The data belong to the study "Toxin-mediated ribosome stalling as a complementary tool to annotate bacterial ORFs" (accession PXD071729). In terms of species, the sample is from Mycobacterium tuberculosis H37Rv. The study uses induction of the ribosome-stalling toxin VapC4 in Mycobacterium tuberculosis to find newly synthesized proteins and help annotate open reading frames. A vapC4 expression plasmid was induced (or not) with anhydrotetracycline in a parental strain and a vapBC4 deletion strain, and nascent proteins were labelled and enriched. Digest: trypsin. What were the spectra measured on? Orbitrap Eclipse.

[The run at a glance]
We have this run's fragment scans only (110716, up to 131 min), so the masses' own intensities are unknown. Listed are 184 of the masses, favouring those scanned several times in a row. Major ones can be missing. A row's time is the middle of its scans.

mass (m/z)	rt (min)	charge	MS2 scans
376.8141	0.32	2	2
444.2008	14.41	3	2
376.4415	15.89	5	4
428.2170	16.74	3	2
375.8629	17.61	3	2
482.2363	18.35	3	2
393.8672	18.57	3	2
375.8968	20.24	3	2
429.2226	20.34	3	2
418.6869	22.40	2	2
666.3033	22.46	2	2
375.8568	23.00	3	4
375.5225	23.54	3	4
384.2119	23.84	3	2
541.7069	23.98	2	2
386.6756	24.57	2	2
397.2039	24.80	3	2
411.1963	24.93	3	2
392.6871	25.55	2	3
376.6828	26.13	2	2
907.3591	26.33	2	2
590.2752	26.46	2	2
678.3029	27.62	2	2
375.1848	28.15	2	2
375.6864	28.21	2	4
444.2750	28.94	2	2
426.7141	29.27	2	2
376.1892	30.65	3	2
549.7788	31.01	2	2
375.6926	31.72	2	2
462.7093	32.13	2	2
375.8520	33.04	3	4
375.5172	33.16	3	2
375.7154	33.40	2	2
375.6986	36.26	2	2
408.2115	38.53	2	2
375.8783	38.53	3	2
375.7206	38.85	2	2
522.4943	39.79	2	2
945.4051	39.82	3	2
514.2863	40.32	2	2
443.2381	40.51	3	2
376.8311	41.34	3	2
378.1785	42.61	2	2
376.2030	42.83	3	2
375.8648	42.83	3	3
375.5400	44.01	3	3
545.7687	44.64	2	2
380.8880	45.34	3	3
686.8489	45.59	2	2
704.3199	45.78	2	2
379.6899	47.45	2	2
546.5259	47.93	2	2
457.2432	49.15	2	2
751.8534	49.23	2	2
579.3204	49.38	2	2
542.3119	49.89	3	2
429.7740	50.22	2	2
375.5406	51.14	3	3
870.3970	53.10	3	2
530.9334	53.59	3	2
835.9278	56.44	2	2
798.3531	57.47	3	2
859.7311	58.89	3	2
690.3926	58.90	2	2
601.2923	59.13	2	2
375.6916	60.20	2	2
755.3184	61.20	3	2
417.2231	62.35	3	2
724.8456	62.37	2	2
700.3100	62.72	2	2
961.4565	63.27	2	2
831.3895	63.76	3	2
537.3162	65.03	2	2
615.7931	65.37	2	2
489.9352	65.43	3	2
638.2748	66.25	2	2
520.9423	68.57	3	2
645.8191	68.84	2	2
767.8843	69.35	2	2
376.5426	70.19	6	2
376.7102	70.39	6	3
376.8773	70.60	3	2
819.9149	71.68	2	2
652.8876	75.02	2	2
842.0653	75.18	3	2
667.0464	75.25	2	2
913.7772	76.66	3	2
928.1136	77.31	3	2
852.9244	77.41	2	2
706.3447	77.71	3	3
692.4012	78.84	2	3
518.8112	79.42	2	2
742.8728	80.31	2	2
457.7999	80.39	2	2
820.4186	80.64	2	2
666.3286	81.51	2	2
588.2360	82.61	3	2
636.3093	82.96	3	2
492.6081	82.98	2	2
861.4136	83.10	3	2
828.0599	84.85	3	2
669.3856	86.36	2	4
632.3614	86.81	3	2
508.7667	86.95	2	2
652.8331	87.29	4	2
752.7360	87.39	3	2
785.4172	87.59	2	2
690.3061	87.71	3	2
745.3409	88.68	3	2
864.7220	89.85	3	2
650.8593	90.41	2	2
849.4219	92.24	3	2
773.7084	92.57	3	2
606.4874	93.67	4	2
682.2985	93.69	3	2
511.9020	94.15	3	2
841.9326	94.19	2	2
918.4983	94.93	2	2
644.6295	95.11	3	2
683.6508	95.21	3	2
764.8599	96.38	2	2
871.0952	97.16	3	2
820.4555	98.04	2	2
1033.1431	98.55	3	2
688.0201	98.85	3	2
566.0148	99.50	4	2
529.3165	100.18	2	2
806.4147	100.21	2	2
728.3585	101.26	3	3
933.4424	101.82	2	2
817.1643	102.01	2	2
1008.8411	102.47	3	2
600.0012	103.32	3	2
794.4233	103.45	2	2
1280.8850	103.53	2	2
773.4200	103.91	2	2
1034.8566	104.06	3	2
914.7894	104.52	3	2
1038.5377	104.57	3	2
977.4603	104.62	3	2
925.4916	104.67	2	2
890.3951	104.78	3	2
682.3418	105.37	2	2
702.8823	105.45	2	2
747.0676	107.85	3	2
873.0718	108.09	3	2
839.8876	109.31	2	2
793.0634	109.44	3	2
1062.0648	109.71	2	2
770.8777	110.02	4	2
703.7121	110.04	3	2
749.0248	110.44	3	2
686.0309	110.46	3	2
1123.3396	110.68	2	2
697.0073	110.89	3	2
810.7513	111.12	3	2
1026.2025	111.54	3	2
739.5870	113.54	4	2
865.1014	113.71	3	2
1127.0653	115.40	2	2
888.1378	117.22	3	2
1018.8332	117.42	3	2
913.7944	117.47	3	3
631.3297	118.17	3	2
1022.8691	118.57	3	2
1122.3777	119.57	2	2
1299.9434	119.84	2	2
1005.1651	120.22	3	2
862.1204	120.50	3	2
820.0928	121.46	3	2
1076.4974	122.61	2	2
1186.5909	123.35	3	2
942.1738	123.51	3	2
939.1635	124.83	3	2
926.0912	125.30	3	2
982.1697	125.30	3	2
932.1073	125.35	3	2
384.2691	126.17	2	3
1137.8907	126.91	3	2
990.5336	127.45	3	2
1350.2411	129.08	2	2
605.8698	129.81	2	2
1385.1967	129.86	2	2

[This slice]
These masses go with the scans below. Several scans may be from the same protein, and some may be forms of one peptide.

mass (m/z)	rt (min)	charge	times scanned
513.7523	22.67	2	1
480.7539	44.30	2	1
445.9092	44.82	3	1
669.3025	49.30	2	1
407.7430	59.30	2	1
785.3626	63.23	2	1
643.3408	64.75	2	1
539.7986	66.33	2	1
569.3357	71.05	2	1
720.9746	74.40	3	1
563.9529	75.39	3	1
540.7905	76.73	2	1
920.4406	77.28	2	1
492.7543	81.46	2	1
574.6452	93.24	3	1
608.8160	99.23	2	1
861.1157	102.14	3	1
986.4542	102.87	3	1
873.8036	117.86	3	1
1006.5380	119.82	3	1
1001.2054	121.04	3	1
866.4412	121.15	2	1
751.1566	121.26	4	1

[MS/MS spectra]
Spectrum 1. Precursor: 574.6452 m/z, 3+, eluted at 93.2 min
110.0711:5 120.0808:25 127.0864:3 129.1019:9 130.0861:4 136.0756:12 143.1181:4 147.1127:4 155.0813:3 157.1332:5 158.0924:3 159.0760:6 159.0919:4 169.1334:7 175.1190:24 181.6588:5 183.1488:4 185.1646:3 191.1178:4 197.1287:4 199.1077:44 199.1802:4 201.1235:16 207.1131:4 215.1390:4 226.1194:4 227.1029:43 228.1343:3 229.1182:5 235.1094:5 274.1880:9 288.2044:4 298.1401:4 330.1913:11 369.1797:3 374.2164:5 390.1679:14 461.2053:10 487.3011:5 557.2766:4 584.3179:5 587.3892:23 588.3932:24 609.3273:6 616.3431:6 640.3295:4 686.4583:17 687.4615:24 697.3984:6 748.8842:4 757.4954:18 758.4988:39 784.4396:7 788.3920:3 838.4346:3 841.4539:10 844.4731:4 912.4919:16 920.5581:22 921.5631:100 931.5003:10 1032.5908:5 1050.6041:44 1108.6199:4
Peaks accounted for: {"175.1190": "y_1 +R", "374.2164": "y_4 +AAG", "487.3011": "y_5 +L", "616.3431": "y_6 +E", "784.4396": "y_8 +PA", "841.4539": "y_9 +G", "912.4919": "y_10 +A", "1108.6199": "y_12 +PV", "229.1182": "b_2 +DL", "158.0924": "y_1-NH3", "298.1401": "b_3-H2O", "369.1797": "b_4-H2O", "201.1235": "a_2"}
First choice: DLSAINPVAGPAELAAGR
Confidence in the match: 90%
Alternatives: none in contention

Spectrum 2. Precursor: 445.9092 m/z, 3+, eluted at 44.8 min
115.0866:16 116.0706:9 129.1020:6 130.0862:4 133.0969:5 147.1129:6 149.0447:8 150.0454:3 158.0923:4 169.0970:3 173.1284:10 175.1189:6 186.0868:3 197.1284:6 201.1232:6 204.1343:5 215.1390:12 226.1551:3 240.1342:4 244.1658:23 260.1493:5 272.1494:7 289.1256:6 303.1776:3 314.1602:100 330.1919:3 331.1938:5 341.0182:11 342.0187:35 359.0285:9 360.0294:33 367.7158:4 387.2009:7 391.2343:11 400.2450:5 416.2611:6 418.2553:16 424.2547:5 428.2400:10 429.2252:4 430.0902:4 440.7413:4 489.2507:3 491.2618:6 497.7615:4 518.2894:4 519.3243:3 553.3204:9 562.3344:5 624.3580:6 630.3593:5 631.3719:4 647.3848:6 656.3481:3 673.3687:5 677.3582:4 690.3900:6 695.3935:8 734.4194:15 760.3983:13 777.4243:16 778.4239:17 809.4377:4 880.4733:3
Peaks accounted for: {"175.1189": "y_1 +R", "303.1776": "y_2 +Q", "416.2611": "y_3 +L", "553.3204": "y_4 +H", "624.3580": "y_5 +A", "695.3935": "y_6 +A", "809.4377": "y_7 +N", "880.4733": "y_8 +A", "440.7413": "y_8(2+)", "497.7615": "y_9(2+) +N", "158.0923": "y_1-NH3", "489.2507": "y_9-NH3(2+)", "215.1390": "a_2"}
First choice: EIVNANAAHLQR
Confidence in the match: 90%
Alternatives: none in contention

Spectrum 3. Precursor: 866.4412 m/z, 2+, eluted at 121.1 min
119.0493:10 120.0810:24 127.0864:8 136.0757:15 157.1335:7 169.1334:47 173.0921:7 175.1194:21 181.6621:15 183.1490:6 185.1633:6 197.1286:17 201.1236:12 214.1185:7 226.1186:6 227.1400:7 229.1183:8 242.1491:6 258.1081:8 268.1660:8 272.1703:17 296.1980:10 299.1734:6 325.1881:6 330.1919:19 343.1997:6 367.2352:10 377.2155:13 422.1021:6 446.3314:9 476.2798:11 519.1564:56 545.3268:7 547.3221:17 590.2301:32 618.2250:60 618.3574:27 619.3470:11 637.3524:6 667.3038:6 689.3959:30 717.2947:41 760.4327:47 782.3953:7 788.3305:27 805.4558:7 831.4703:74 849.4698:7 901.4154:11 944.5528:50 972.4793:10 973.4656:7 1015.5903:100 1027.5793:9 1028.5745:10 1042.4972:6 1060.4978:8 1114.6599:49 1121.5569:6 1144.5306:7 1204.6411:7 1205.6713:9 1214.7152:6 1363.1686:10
Peaks accounted for: {"175.1194": "y_1 +R", "377.2155": "y_3 +TT", "476.2798": "y_4 +V", "547.3221": "y_5 +A", "618.3574": "y_6 +A", "689.3959": "y_7 +A", "760.4327": "y_8 +A", "831.4703": "y_9 +A", "944.5528": "y_10 +L", "1015.5903": "y_11 +A", "1114.6599": "y_12 +V", "422.1021": "b_3 +C[Pyro-carbamidomethyl]YD", "519.1564": "b_4 +P", "618.2250": "b_5 +V", "717.2947": "b_6 +V", "788.3305": "b_7 +A", "901.4154": "b_8 +L", "590.2301": "a_5", "169.1334": "internal PV-CO", "197.1286": "internal PV", "201.1236": "internal VT", "214.1185": "internal AAA", "242.1491": "internal AAV", "296.1980": "internal PVV", "343.1997": "internal AAVT", "367.2352": "internal PVVA", "136.0757": "imm Y"}
First choice: C[Pyro-carbamidomethyl]YDPVVALAAAAAVTTR
Confidence in the match: 70%
Alternatives: none in contention

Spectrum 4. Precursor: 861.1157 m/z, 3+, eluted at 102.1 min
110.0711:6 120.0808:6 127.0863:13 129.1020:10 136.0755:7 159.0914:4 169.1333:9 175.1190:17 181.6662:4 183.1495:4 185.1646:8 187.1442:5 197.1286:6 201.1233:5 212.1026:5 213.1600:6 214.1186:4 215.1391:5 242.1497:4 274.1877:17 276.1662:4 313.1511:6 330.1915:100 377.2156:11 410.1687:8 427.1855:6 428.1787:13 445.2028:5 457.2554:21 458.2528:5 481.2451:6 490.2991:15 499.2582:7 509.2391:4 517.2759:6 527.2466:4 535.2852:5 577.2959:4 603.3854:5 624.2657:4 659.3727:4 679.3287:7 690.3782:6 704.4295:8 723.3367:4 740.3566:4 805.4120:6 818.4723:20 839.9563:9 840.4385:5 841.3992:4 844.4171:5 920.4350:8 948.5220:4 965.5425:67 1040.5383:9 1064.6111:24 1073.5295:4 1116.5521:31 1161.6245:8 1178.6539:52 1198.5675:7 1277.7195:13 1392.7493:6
Peaks accounted for: {"175.1190": "y_1 +R", "274.1877": "y_2 +V", "577.2959": "y_5 +STD", "690.3782": "y_6 +I", "805.4120": "y_7 +D", "920.4350": "y_8 +D", "1116.5521": "y_10 +PV", "213.1600": "b_2 +LV", "185.1646": "a_2"}
First choice: LVLAAGPDGTTAAVDIPVDDISTDVR
Confidence in the match: 90%
Alternatives: none in contention

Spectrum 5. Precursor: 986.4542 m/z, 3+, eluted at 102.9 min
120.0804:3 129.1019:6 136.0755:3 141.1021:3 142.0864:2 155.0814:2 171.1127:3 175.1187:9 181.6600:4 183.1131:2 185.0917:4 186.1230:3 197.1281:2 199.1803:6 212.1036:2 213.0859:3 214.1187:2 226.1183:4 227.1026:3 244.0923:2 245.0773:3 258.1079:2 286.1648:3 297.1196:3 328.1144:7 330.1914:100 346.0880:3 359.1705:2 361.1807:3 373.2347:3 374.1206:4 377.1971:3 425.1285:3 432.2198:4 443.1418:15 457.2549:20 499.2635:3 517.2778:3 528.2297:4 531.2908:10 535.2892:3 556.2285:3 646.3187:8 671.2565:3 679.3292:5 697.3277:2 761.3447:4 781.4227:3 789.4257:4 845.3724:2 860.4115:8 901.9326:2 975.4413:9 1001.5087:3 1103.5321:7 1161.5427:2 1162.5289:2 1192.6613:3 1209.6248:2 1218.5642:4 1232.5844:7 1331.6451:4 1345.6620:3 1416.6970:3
Peaks accounted for: {"175.1187": "y_1 +R", "361.1807": "y_3 +GE", "432.2198": "y_4 +A", "531.2908": "y_5 +V", "646.3187": "y_6 +D", "761.3447": "y_7 +D", "860.4115": "y_8 +V", "975.4413": "y_9 +D", "1103.5321": "y_10 +K", "1218.5642": "y_11 +D", "1331.6451": "y_12 +L", "845.3724": "y_15(2+) +NED", "901.9326": "y_16(2+) +L", "199.1803": "a_2", "258.1079": "internal AGE", "328.1144": "internal PDD", "346.0880": "internal DDD", "374.1206": "internal DEE", "443.1418": "internal PDDD", "556.2285": "internal PDDDI", "671.2565": "internal PDDDID"}
First choice: ILPDDDIDEELNEDLDKDVDDVAGER
Confidence in the match: 99%
Alternatives: none in contention

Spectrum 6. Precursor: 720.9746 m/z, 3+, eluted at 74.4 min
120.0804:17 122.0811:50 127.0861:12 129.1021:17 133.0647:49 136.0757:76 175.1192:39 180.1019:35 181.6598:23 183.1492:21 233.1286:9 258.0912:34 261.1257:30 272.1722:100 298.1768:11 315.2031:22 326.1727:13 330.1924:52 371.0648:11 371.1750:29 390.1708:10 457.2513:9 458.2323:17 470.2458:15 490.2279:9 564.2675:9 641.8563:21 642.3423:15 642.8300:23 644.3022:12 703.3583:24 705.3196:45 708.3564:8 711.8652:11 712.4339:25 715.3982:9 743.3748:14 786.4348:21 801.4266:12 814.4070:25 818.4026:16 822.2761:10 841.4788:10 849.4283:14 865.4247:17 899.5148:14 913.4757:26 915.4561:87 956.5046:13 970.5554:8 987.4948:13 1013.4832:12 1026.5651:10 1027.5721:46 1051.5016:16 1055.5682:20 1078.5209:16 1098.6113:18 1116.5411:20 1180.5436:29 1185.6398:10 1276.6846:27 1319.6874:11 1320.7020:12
Peaks accounted for: {"175.1192": "y_1 +R", "490.2279": "y_4 +EAD", "705.3196": "y_6 +NT", "818.4026": "y_7 +I", "915.4561": "y_8 +P", "458.2323": "y_8(2+)", "1078.5209": "y_9 +Y", "822.2761": "b_7", "120.0804": "imm F", "136.0757": "imm Y"}
First choice: FAEDDDEPYYPINTEADR at M+1
Confidence in the match: 90%
Alternatives: none in contention

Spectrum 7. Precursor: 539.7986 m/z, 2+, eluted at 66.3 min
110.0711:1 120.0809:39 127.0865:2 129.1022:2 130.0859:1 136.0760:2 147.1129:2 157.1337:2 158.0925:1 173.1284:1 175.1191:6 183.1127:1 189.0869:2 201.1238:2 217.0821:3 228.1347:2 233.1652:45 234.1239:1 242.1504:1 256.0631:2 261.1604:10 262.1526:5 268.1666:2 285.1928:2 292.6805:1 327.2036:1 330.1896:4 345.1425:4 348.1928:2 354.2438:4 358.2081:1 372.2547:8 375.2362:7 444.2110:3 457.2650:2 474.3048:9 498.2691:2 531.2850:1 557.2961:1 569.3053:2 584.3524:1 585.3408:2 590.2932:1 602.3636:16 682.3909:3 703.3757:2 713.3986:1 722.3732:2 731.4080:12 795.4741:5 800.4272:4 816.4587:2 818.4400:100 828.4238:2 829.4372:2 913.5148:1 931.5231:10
Peaks accounted for: {"175.1191": "y_1 +R", "262.1526": "y_2 +S", "375.2362": "y_3 +L", "474.3048": "y_4 +V", "602.3636": "y_5 +Q", "731.4080": "y_6 +E", "818.4400": "y_7 +S", "931.5231": "y_8 +L", "261.1604": "b_2 +FL", "348.1928": "b_3 +S", "158.0925": "y_1-NH3", "358.2081": "y_3-NH3", "584.3524": "y_5-H2O", "585.3408": "y_5-NH3", "292.6805": "y_5-H2O(2+)", "713.3986": "y_6-H2O", "913.5148": "y_8-H2O", "457.2650": "y_8-H2O(2+)", "800.4272": "b_7-NH3", "233.1652": "a_2", "531.2850": "prec-NH3(2+)", "173.1284": "internal LS-CO", "183.1127": "internal LS-H2O", "189.0869": "internal SE-CO", "201.1238": "internal LS", "217.0821": "internal SE", "228.1347": "internal QV", "345.1425": "internal SEQ", "444.2110": "internal SEQV", "120.0809": "imm F"}
First choice: FLSEQVLSR
Confidence in the match: 99%
Alternatives: none in contention

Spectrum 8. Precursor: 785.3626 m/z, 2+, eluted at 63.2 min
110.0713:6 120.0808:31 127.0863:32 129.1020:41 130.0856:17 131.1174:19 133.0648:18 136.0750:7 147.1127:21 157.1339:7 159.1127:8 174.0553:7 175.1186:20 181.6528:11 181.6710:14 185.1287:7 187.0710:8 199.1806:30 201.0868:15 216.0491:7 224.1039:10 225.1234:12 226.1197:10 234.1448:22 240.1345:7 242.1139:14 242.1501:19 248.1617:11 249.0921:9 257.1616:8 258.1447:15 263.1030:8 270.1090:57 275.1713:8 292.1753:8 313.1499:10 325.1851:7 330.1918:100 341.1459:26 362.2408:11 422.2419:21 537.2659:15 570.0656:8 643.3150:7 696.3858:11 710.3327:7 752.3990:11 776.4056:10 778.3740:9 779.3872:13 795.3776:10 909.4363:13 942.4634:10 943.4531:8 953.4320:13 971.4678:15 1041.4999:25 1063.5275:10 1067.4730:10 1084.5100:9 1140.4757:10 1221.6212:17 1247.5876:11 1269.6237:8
Peaks accounted for: none made
First choice: no peptide assigned

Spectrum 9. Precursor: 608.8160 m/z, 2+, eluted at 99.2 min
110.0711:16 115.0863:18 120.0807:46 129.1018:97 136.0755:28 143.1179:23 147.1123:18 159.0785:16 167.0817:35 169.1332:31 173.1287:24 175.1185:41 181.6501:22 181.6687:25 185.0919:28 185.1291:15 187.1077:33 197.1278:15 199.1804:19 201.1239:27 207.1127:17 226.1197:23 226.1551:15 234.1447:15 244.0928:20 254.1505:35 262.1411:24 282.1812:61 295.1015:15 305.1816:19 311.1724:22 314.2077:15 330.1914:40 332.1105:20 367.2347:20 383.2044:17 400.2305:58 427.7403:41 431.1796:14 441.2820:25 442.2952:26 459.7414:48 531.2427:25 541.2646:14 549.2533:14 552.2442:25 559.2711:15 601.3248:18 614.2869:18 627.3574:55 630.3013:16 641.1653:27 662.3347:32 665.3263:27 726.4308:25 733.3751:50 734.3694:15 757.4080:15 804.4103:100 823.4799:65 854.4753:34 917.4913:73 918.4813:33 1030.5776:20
Peaks accounted for: none made
First choice: no confident match

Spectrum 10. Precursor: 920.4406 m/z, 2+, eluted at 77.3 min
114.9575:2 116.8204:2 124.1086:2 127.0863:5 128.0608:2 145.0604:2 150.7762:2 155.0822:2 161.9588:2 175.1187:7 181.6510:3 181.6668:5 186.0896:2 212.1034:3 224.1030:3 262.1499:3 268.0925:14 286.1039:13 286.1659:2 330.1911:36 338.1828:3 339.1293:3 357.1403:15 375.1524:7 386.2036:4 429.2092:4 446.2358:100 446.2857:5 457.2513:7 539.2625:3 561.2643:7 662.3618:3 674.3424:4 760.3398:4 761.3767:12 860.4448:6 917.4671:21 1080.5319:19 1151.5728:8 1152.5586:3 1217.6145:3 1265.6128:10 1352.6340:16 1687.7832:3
Peaks accounted for: {"175.1187": "y_1 +R", "262.1499": "y_2 +S", "446.2358": "y_4 +PS", "561.2643": "y_5 +D", "674.3424": "y_6 +L", "761.3767": "y_7 +S", "860.4448": "y_8 +V", "917.4671": "y_9 +G", "1080.5319": "y_10 +Y", "1151.5728": "y_11 +A", "1265.6128": "y_12 +N", "1352.6340": "y_13 +S", "375.1524": "b_4", "760.3398": "b_8", "429.2092": "y_4-NH3", "286.1039": "b_3-H2O", "357.1403": "b_4-H2O", "386.2036": "internal ALSN"}
First choice: DSTALSNAYGVSLDPSSR
Confidence in the match: 99%
Alternatives: none in contention

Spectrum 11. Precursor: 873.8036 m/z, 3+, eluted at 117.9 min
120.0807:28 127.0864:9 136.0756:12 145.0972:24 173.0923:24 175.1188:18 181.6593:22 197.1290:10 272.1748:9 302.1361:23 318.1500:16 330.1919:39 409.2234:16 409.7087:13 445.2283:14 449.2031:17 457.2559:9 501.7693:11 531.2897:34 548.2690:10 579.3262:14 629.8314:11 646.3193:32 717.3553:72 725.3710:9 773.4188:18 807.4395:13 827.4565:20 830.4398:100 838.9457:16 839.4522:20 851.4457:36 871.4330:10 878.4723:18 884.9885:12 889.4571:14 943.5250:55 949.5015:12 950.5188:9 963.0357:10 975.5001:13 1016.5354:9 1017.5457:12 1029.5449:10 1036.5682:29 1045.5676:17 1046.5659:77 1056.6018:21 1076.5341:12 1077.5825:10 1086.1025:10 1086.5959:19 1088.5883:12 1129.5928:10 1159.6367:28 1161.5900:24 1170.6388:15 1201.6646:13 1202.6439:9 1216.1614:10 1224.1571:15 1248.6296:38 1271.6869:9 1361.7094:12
Peaks accounted for: {"175.1188": "y_1 +R", "531.2897": "y_4 +EIN", "646.3193": "y_5 +D", "717.3553": "y_6 +A", "830.4398": "y_7 +L", "943.5250": "y_8 +L", "1056.6018": "y_9 +L", "1170.6388": "y_10 +N", "1271.6869": "y_11 +T", "884.9885": "y_16(2+)", "963.0357": "y_17(2+) +R", "1036.5682": "y_18(2+) +F", "1086.1025": "y_19(2+) +V", "1159.6367": "y_20(2+) +F", "1224.1571": "y_21(2+) +E", "173.0923": "b_2 +TA", "302.1361": "b_3 +E", "449.2031": "b_4 +F", "548.2690": "b_5 +V", "851.4457": "b_7 +FR", "725.3710": "b_13(2+)", "838.9457": "b_15(2+) +NL", "827.4565": "y_15-H2O(2+)", "1077.5825": "y_19-NH3(2+)", "145.0972": "a_2", "197.1290": "internal PV", "120.0807": "imm F", "839.4522": "b_15(2+) 13C", "1086.5959": "y_19(2+) 13C"}
First choice: TAEFVFRPGPVFTNLLLADEINR
Confidence in the match: 99%
Alternatives: none in contention

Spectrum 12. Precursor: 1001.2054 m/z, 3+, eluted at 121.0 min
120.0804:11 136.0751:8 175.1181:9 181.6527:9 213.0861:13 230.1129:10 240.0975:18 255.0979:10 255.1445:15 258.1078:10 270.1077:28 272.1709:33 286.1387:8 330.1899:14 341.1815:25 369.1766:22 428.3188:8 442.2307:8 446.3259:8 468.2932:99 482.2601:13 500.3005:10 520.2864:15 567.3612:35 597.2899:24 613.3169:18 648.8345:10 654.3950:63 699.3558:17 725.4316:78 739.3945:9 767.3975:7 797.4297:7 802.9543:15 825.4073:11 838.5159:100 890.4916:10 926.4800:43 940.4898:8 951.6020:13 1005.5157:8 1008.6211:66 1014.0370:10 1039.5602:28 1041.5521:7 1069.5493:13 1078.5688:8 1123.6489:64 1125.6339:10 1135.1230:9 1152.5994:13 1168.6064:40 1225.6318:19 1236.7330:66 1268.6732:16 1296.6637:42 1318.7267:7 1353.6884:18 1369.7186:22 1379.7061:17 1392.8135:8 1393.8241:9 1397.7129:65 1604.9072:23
Peaks accounted for: {"175.1181": "y_1 +R", "272.1709": "y_2 +P", "468.2932": "y_4 +PV", "567.3612": "y_5 +V", "654.3950": "y_6 +S", "725.4316": "y_7 +A", "838.5159": "y_8 +L", "951.6020": "y_9 +I", "1008.6211": "y_10 +G", "1123.6489": "y_11 +D", "1236.7330": "y_12 +L", "1392.8135": "y_14 +GV", "1604.9072": "y_16 +PD", "802.9543": "y_16(2+)", "500.3005": "b_4", "797.4297": "b_7 +PEA", "926.4800": "b_8 +E", "1039.5602": "b_9 +L", "520.2864": "b_9(2+)", "1168.6064": "b_10 +E", "1225.6318": "b_11 +G", "613.3169": "b_11(2+)", "1296.6637": "b_12 +A", "648.8345": "b_12(2+)", "1397.7129": "b_13 +T", "699.3558": "b_13(2+)", "255.1445": "y_2-NH3", "1379.7061": "b_13-H2O", "1268.6732": "a_12", "1369.7186": "a_13", "213.0861": "internal PD", "230.1129": "internal GAT", "240.0975": "internal EGA-H2O", "258.1078": "internal EGA", "270.1077": "internal PDG", "286.1387": "internal LDG", "369.1766": "internal PDGV", "482.2601": "internal PDGVL", "597.2899": "internal PDGVLD", "1393.8241": "y_14 13C"}
First choice: VMLRPEAELEGATPDGVLDGILASVPVPR
Confidence in the match: 99%
Alternatives: none in contention

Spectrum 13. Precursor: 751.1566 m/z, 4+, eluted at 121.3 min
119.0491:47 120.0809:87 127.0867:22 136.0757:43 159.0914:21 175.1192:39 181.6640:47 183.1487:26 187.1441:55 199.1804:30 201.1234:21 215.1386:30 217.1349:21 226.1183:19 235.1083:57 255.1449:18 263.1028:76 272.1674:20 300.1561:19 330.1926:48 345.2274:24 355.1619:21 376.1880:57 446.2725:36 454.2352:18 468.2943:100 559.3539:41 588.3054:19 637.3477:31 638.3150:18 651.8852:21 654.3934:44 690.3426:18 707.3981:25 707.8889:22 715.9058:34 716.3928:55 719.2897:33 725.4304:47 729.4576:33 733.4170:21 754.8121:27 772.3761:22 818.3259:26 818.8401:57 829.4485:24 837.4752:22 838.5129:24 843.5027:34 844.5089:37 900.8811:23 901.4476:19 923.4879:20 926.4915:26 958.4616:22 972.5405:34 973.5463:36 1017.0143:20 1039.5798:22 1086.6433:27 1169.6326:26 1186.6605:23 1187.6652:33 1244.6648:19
Same neutral mass as scan 12, in a different charge state and at about the same time. Recurring here: that scan's b_8, y_1, y_2, y_4, y_6, y_7 and y_8.
Peaks accounted for: {"175.1192": "y_1 +R", "272.1674": "y_2 +P", "468.2943": "y_4 +PV", "654.3934": "y_6 +SV", "725.4304": "y_7 +A", "838.5129": "y_8 +L", "926.4915": "b_8", "255.1449": "y_2-NH3", "690.3426": "b_13-H2O(2+)", "1017.0143": "b_20-H2O(2+)"}
First choice: VMLRPEAELEGATPDGVLDGILASVPVPR
Confidence in the match: 90%
Alternatives: none in contention

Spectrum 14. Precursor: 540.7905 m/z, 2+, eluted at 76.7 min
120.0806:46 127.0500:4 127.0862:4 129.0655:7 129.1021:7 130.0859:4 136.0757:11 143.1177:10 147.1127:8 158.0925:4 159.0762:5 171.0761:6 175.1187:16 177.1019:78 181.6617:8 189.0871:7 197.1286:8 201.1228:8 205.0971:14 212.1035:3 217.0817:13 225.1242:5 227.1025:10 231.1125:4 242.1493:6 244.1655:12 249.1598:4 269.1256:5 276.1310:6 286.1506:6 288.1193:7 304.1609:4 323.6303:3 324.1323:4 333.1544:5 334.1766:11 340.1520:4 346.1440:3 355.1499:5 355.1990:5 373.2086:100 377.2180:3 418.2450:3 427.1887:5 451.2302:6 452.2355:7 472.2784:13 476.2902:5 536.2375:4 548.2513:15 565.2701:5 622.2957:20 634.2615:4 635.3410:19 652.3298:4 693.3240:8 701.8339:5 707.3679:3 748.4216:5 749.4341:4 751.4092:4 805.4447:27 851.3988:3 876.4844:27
Peaks accounted for: {"147.1127": "y_1 +K", "373.2086": "y_3 +PE", "472.2784": "y_4 +V", "635.3410": "y_5 +Y", "748.4216": "y_6 +L", "805.4447": "y_7 +G", "876.4844": "y_8 +A", "205.0971": "b_2 +GF", "276.1310": "b_3 +A", "333.1544": "b_4 +G", "129.1021": "y_1-H2O", "130.0859": "y_1-NH3", "355.1990": "y_3-H2O", "177.1019": "a_2", "129.0655": "internal AG", "197.1286": "internal VP", "227.1025": "internal PE", "242.1493": "internal AGL", "334.1766": "internal GLY", "120.0806": "imm F", "136.0757": "imm Y"}
First choice: GFAGLYVPEK
Confidence in the match: 99%
Alternatives: none in contention

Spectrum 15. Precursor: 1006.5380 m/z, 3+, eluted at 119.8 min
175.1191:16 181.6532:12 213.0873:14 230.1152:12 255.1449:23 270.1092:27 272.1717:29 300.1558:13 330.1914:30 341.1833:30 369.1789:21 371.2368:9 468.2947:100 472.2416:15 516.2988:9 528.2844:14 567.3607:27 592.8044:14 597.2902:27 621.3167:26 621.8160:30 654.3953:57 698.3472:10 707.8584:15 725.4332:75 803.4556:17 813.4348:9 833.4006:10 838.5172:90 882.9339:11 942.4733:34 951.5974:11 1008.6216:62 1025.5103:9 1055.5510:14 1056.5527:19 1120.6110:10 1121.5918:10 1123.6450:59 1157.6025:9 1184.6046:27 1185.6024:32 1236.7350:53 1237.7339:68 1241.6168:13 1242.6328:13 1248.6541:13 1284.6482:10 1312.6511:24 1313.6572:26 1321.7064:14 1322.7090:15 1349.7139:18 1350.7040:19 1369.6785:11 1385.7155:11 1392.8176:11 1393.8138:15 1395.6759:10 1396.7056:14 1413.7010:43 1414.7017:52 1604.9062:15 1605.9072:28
Against scan 13, the neutral mass is about 15.99 Da heavier. The peaks in common include scan 13's y_1, y_2, y_4, y_6, y_7 and y_8. Moved by the same mass: that scan's b_8 to 942.4733.
Peaks accounted for: {"175.1191": "y_1 +R", "272.1717": "y_2 +P", "371.2368": "y_3 +V", "468.2947": "y_4 +P", "567.3607": "y_5 +V", "654.3953": "y_6 +S", "725.4332": "y_7 +A", "838.5172": "y_8 +L", "951.5974": "y_9 +I", "1008.6216": "y_10 +G", "1123.6450": "y_11 +D", "1236.7350": "y_12 +L", "1392.8176": "y_14 +GV", "1604.9062": "y_16 +PD", "516.2988": "b_4", "813.4348": "b_7 +PEA", "942.4733": "b_8 +E", "1055.5510": "b_9 +L", "528.2844": "b_9(2+)", "1184.6046": "b_10 +E", "592.8044": "b_10(2+)", "1241.6168": "b_11 +G", "621.3167": "b_11(2+)", "1312.6511": "b_12 +A", "1413.7010": "b_13 +T", "255.1449": "y_2-NH3", "1242.6328": "y_25-H2O(2+)", "1248.6541": "b_12-CH4SO", "1349.7139": "b_13-CH4SO", "1395.6759": "b_13-H2O", "1396.7056": "b_13-NH3", "698.3472": "b_13-H2O(2+)", "833.4006": "b_16-NH3(2+)", "882.9339": "b_17-NH3(2+)", "1025.5103": "b_20-NH3(2+)", "1385.7155": "a_13", "213.0873": "internal PD", "230.1152": "internal GAT", "270.1092": "internal PDG", "300.1558": "internal LEG", "369.1789": "internal PDGV", "597.2902": "internal PDGVLD", "621.8160": "b_11(2+) 13C", "1185.6024": "b_10 13C", "1237.7339": "y_12 13C", "1313.6572": "b_12 13C", "1393.8138": "y_14 13C", "1414.7017": "b_13 13C", "1605.9072": "y_16 13C"}
First choice: VM[Oxidation]LRPEAELEGATPDGVLDGILASVPVPR
Confidence in the match: 99%
Alternatives: none in contention

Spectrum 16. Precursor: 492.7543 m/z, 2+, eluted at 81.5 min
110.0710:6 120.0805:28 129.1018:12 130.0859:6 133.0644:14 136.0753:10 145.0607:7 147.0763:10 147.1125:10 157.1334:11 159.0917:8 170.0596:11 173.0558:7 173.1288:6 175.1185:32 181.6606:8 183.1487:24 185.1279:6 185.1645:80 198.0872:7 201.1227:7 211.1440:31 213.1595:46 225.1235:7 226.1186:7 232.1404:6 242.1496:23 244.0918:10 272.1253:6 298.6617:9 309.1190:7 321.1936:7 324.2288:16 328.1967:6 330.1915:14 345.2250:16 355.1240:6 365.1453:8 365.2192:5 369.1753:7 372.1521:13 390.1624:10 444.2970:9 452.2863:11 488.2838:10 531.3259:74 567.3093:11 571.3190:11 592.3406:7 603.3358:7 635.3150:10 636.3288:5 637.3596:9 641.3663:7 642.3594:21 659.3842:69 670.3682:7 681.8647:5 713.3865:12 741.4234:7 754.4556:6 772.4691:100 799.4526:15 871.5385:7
Peaks accounted for: {"147.0763": "y_2 +GA", "390.1624": "y_4 +QD", "713.3865": "y_7 +PLL", "173.0558": "b_2 +DG", "272.1253": "b_3 +V", "369.1753": "b_4 +P", "244.0918": "y_3-H2O", "372.1521": "y_4-H2O", "145.0607": "a_2"}
First choice: DGVPLLQDGA
Confidence in the match: 90%
Alternatives: none in contention
Another precursor seems to contribute: LVIQSVLGR, charge 2, m/z 492.81; its peaks: y_1 175.1185, b_2 213.1595, y_2 232.1404, y_3 345.2250, y_5 531.3259, y_6 659.3842, y_7 772.4691, y_8 871.5385

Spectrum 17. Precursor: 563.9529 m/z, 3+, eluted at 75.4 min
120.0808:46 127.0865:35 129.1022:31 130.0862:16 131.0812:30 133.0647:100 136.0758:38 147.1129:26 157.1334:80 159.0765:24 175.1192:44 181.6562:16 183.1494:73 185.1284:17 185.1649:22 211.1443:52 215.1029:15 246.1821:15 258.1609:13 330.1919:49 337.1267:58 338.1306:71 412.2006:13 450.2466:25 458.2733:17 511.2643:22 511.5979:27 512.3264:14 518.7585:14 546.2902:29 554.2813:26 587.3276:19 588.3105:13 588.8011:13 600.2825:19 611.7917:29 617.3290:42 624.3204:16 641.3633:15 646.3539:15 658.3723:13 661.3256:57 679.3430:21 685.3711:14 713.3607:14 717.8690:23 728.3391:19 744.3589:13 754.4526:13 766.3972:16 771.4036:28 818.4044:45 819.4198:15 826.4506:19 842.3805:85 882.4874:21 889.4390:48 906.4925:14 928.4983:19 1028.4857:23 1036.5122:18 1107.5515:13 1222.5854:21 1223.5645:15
Peaks accounted for: {"147.1129": "y_1 +K", "246.1821": "y_2 +V", "646.3539": "y_5 +DRE", "818.4044": "y_7 +GD", "889.4390": "y_8 +A", "1036.5122": "y_9 +F", "518.7585": "y_9(2+)", "1107.5515": "y_10 +A", "554.2813": "y_10(2+)", "1222.5854": "y_11 +D", "611.7917": "y_11(2+)", "661.3256": "y_12(2+) +V", "717.8690": "y_13(2+) +L", "766.3972": "y_14(2+) +P", "511.2643": "y_14(3+)", "159.0765": "b_2 +SA", "129.1022": "y_1-H2O", "130.0862": "y_1-NH3", "744.3589": "y_6-NH3", "131.0812": "a_2", "120.0808": "imm F", "511.5979": "y_14(3+) 13C"}
First choice: SAPLVDAFAGDDREVK
Confidence in the match: 99%
Alternatives: none in contention

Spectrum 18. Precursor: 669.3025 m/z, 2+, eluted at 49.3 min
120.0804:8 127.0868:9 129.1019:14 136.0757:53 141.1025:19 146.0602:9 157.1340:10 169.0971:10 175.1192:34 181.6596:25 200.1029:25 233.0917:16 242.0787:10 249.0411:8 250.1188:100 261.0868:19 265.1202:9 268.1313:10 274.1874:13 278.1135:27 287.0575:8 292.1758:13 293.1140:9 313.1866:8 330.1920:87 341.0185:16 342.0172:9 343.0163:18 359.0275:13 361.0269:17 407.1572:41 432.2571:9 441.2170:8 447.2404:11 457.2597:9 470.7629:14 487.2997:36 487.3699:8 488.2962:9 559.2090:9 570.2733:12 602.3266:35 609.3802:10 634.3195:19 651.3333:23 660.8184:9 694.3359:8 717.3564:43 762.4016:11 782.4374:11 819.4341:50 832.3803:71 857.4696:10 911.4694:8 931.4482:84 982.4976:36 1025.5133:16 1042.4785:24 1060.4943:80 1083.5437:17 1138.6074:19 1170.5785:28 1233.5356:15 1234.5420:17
Peaks accounted for: {"175.1192": "y_1 +R", "274.1874": "y_2 +V", "487.2997": "y_4 +NV", "602.3266": "y_5 +D", "717.3564": "y_6 +D", "832.3803": "y_7 +D", "931.4482": "y_8 +V", "1060.4943": "y_9 +E", "278.1135": "b_2 +NY", "407.1572": "b_3 +E", "1042.4785": "y_9-H2O", "261.0868": "b_2-NH3", "250.1188": "a_2", "265.1202": "internal YE-CO", "293.1140": "internal YE", "313.1866": "internal NVV", "136.0757": "imm Y"}
First choice: NYEVDDDNVVR
Confidence in the match: 99%
Alternatives: none in contention
Another precursor seems to contribute: APSTYGGGLSVSSR, charge 2, m/z 669.84; its peaks: b_2 169.0971, y_9 819.4341, y_10 982.4976, y_11 1083.5437, y_12 1170.5785

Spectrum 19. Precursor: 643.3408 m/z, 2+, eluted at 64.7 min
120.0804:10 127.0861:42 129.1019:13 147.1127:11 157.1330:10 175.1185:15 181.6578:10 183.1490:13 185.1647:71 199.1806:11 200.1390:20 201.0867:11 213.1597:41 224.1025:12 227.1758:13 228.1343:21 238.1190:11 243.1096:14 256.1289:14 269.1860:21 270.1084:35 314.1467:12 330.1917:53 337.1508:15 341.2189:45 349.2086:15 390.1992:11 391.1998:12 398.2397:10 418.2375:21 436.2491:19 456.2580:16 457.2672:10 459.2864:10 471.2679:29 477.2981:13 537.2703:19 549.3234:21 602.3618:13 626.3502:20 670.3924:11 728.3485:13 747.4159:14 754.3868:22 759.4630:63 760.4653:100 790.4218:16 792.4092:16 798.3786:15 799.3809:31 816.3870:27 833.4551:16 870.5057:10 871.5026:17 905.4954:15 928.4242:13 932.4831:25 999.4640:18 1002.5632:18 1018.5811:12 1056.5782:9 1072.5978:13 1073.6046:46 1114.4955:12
Peaks accounted for: {"175.1185": "y_1 +R", "816.3870": "y_8", "798.3786": "y_8-H2O", "157.1330": "a_2"}
First choice: ALTLAPVDGDTGR
Confidence in the match: 30%
Alternatives: none in contention
Another precursor seems to contribute: VLANQPISLTTK, charge 2, m/z 642.88; its peaks: y_1 147.1127, b_2 213.1597, y_3 349.2086, b_4 398.2397, y_5 549.3234, y_7 759.4630, y_10 1072.5978

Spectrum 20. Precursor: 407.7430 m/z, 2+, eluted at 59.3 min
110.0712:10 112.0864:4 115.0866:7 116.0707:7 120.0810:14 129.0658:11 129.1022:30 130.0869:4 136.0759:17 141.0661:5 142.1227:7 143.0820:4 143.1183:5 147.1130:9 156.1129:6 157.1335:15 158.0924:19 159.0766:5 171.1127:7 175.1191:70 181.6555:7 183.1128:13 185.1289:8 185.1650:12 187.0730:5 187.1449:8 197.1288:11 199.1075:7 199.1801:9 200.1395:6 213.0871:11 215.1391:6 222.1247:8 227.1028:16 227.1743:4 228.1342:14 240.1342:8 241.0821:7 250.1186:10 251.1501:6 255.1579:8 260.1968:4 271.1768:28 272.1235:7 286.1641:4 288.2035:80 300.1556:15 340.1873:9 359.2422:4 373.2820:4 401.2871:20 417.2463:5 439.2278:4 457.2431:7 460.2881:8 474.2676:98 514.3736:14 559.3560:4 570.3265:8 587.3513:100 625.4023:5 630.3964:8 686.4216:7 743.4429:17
Peaks accounted for: {"175.1191": "y_1 +R", "288.2035": "y_2 +I", "417.2463": "y_3 +E", "474.2676": "y_4 +G", "587.3513": "y_5 +L", "686.4216": "y_6 +V", "743.4429": "y_7 +G", "129.0658": "b_2 +AG", "228.1342": "b_3 +V", "158.0924": "y_1-NH3", "271.1768": "y_2-NH3", "457.2431": "y_4-NH3", "570.3265": "y_5-NH3", "200.1395": "a_3", "143.1183": "internal LG-CO", "159.0766": "internal GE-CO", "171.1127": "internal LG", "187.0730": "internal GE", "300.1556": "internal LGE", "112.0864": "imm R-NH3"}
First choice: AGVLGEIR
Confidence in the match: 99%
Alternatives: none in contention

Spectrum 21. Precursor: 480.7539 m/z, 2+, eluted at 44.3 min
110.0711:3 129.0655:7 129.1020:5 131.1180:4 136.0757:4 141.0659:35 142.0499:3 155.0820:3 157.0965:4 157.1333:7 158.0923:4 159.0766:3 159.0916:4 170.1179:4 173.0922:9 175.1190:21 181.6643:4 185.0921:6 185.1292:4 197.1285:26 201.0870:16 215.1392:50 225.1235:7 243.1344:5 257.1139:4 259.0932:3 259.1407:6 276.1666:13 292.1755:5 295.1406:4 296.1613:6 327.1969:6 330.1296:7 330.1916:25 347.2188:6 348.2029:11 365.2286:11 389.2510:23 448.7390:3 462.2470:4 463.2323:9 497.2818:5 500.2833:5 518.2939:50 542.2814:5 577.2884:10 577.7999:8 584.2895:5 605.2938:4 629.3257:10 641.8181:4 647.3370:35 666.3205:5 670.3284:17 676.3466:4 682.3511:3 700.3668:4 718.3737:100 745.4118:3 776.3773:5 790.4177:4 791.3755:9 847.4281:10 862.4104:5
Peaks accounted for: {"175.1190": "y_1 +R", "276.1666": "y_2 +T", "389.2510": "y_3 +I", "518.2939": "y_4 +E", "647.3370": "y_5 +E", "718.3737": "y_6 +A", "243.1344": "b_2 +EI", "158.0923": "y_1-NH3", "259.1407": "y_2-NH3", "500.2833": "y_4-H2O", "629.3257": "y_5-H2O", "700.3668": "y_6-H2O", "225.1235": "b_2-H2O", "296.1613": "b_3-H2O", "215.1392": "a_2", "157.1333": "internal IA-CO", "173.0922": "internal AE-CO", "185.1292": "internal IA", "201.0870": "internal AE", "259.0932": "internal EE", "330.1296": "internal AEE"}
First choice: EIAEEITR
Confidence in the match: 99%
Alternatives: none in contention

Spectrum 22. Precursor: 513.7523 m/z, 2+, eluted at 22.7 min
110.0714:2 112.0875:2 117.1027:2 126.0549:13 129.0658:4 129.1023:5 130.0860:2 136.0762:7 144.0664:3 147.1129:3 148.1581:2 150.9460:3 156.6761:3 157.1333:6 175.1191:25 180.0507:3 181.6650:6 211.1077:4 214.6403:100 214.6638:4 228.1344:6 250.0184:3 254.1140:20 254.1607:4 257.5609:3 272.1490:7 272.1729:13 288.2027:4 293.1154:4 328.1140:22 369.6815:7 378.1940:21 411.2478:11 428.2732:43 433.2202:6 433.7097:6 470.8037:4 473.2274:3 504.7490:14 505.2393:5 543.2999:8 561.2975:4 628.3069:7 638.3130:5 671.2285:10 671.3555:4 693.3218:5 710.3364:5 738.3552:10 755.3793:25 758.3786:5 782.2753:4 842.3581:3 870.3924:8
Peaks accounted for: {"175.1191": "y_1 +R", "428.2732": "y_3 +PR", "543.2999": "y_4 +D", "755.3793": "y_6 +PD", "378.1940": "y_6(2+)", "144.0664": "b_1 +[Acetyl]-T", "411.2478": "y_3-NH3", "738.3552": "y_6-NH3", "369.6815": "y_6-NH3(2+)", "433.2202": "y_7-H2O(2+)", "433.7097": "y_7-NH3(2+)", "254.1140": "b_2-H2O", "504.7490": "prec-H2O(2+)", "505.2393": "prec-NH3(2+)", "254.1607": "internal PR", "328.1140": "internal PDD", "112.0875": "imm R-NH3"}
First choice: [Acetyl]-TQPDDPRR
Confidence in the match: 85%
Alternatives: none in contention

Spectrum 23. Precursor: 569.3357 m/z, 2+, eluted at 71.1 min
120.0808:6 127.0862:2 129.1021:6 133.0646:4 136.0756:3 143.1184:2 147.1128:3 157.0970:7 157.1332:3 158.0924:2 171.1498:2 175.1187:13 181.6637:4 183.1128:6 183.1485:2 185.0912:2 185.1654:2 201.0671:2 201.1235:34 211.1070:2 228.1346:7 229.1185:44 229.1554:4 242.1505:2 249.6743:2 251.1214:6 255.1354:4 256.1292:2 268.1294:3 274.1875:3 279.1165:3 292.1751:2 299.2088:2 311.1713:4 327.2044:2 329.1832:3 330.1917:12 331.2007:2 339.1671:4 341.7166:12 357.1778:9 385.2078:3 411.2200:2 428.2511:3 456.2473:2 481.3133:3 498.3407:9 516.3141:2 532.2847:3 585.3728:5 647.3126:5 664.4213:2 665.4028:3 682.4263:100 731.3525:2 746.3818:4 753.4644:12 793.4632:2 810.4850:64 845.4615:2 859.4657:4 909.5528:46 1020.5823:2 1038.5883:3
Peaks accounted for: {"175.1187": "y_1 +R", "498.3407": "y_4 +PLL", "585.3728": "y_5 +S", "682.4263": "y_6 +P", "341.7166": "y_6(2+)", "753.4644": "y_7 +A", "810.4850": "y_8 +G", "909.5528": "y_9 +V", "1038.5883": "y_10 +E", "229.1185": "b_2 +VE", "385.2078": "b_4 +VG", "456.2473": "b_5 +A", "158.0924": "y_1-NH3", "481.3133": "y_4-NH3", "664.4213": "y_6-H2O", "665.4028": "y_6-NH3", "793.4632": "y_8-NH3", "1020.5823": "y_10-H2O", "211.1070": "b_2-H2O", "201.1235": "a_2", "428.2511": "a_5", "129.1021": "internal VG-CO", "157.0970": "internal VG", "185.0912": "internal PS", "228.1346": "internal VGA", "256.1292": "internal APS", "357.1778": "internal EVGA"}
First choice: VEVGAPSPLLR
Confidence in the match: 99%
Alternatives: none in contention
Another precursor seems to contribute: MFLVDTAQGR, charge 2, m/z 569.29; its peaks: b_2 279.1165, y_5 532.2847, y_6 647.3126, y_7 746.3818, y_8 859.4657

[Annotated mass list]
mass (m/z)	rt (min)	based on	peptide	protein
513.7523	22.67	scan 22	[Acetyl]-TQPDDPRR	iniA
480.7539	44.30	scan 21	EIAEEITR	iniA
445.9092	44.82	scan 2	EIVNANAAHLQR	iniA
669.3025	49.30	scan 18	NYEVDDDNVVR	cyp123
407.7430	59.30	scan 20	AGVLGEIR	iniA
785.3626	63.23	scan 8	unassigned	-
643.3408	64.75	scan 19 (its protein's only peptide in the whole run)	ALTLAPVDGDTGR (only a guess)	fmu, if the peptide is right (rests on one peptide)
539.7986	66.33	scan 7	FLSEQVLSR	iniA
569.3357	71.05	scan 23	VEVGAPSPLLR	iniA
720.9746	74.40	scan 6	FAEDDDEPYYPINTEADR at M+1	glf
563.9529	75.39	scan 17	SAPLVDAFAGDDREVK	Conserved protein (O06216)
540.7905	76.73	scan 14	GFAGLYVPEK	Conserved protein (O06216)
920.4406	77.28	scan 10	DSTALSNAYGVSLDPSSR	cyp123
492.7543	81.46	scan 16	DGVPLLQDGA	glf
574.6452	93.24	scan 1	DLSAINPVAGPAELAAGR	moxR2
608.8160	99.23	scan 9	unassigned	-
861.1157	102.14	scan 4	LVLAAGPDGTTAAVDIPVDDISTDVR	iniA
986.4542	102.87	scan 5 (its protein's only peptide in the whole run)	ILPDDDIDEELNEDLDKDVDDVAGER	yajC (rests on one peptide)
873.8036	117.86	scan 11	TAEFVFRPGPVFTNLLLADEINR	moxR2
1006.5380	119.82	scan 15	VM[Oxidation]LRPEAELEGATPDGVLDGILASVPVPR	moxR2
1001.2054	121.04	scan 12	VMLRPEAELEGATPDGVLDGILASVPVPR	moxR2
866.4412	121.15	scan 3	C[Pyro-carbamidomethyl]YDPVVALAAAAAVTTR (uncertain)	Conserved protein (O06216), if the peptide is right
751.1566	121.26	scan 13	VMLRPEAELEGATPDGVLDGILASVPVPR	moxR2

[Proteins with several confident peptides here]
- Scans 1, 11, 12, 13 and 15: 3 peptides of Probable methanol dehydrogenase transcriptional regulatory protein MoxR2 (moxR2, I6YGX9). These scans cover residues 132-154, 239-256 and 330-358 of its 358 residues.
- Scans 2, 4, 7, 20, 21, 22 and 23: 7 peptides of Isoniazid-induced protein IniA (iniA, P9WJ99). These scans cover residues 25-32, 120-145, 158-168, 243-254, 292-300, 307-314 and 576-583 of its 640 residues.
- Scans 6 and 16: 2 peptides of UDP-galactopyranose mutase (glf, P9WIQ1). These scans cover residues 319-336 and 390-399 of its 399 residues.
- Scans 10 and 18: 2 peptides of Putative cytochrome P450 123 (cyp123, P9WPP5). These scans cover residues 59-76 and 373-383 of its 402 residues.
- Scans 14 and 17: 2 peptides of Conserved protein (Rv2161c, O06216). These scans cover residues 27-36 and 270-285 of its 288 residues. Scan 3 may belong here too.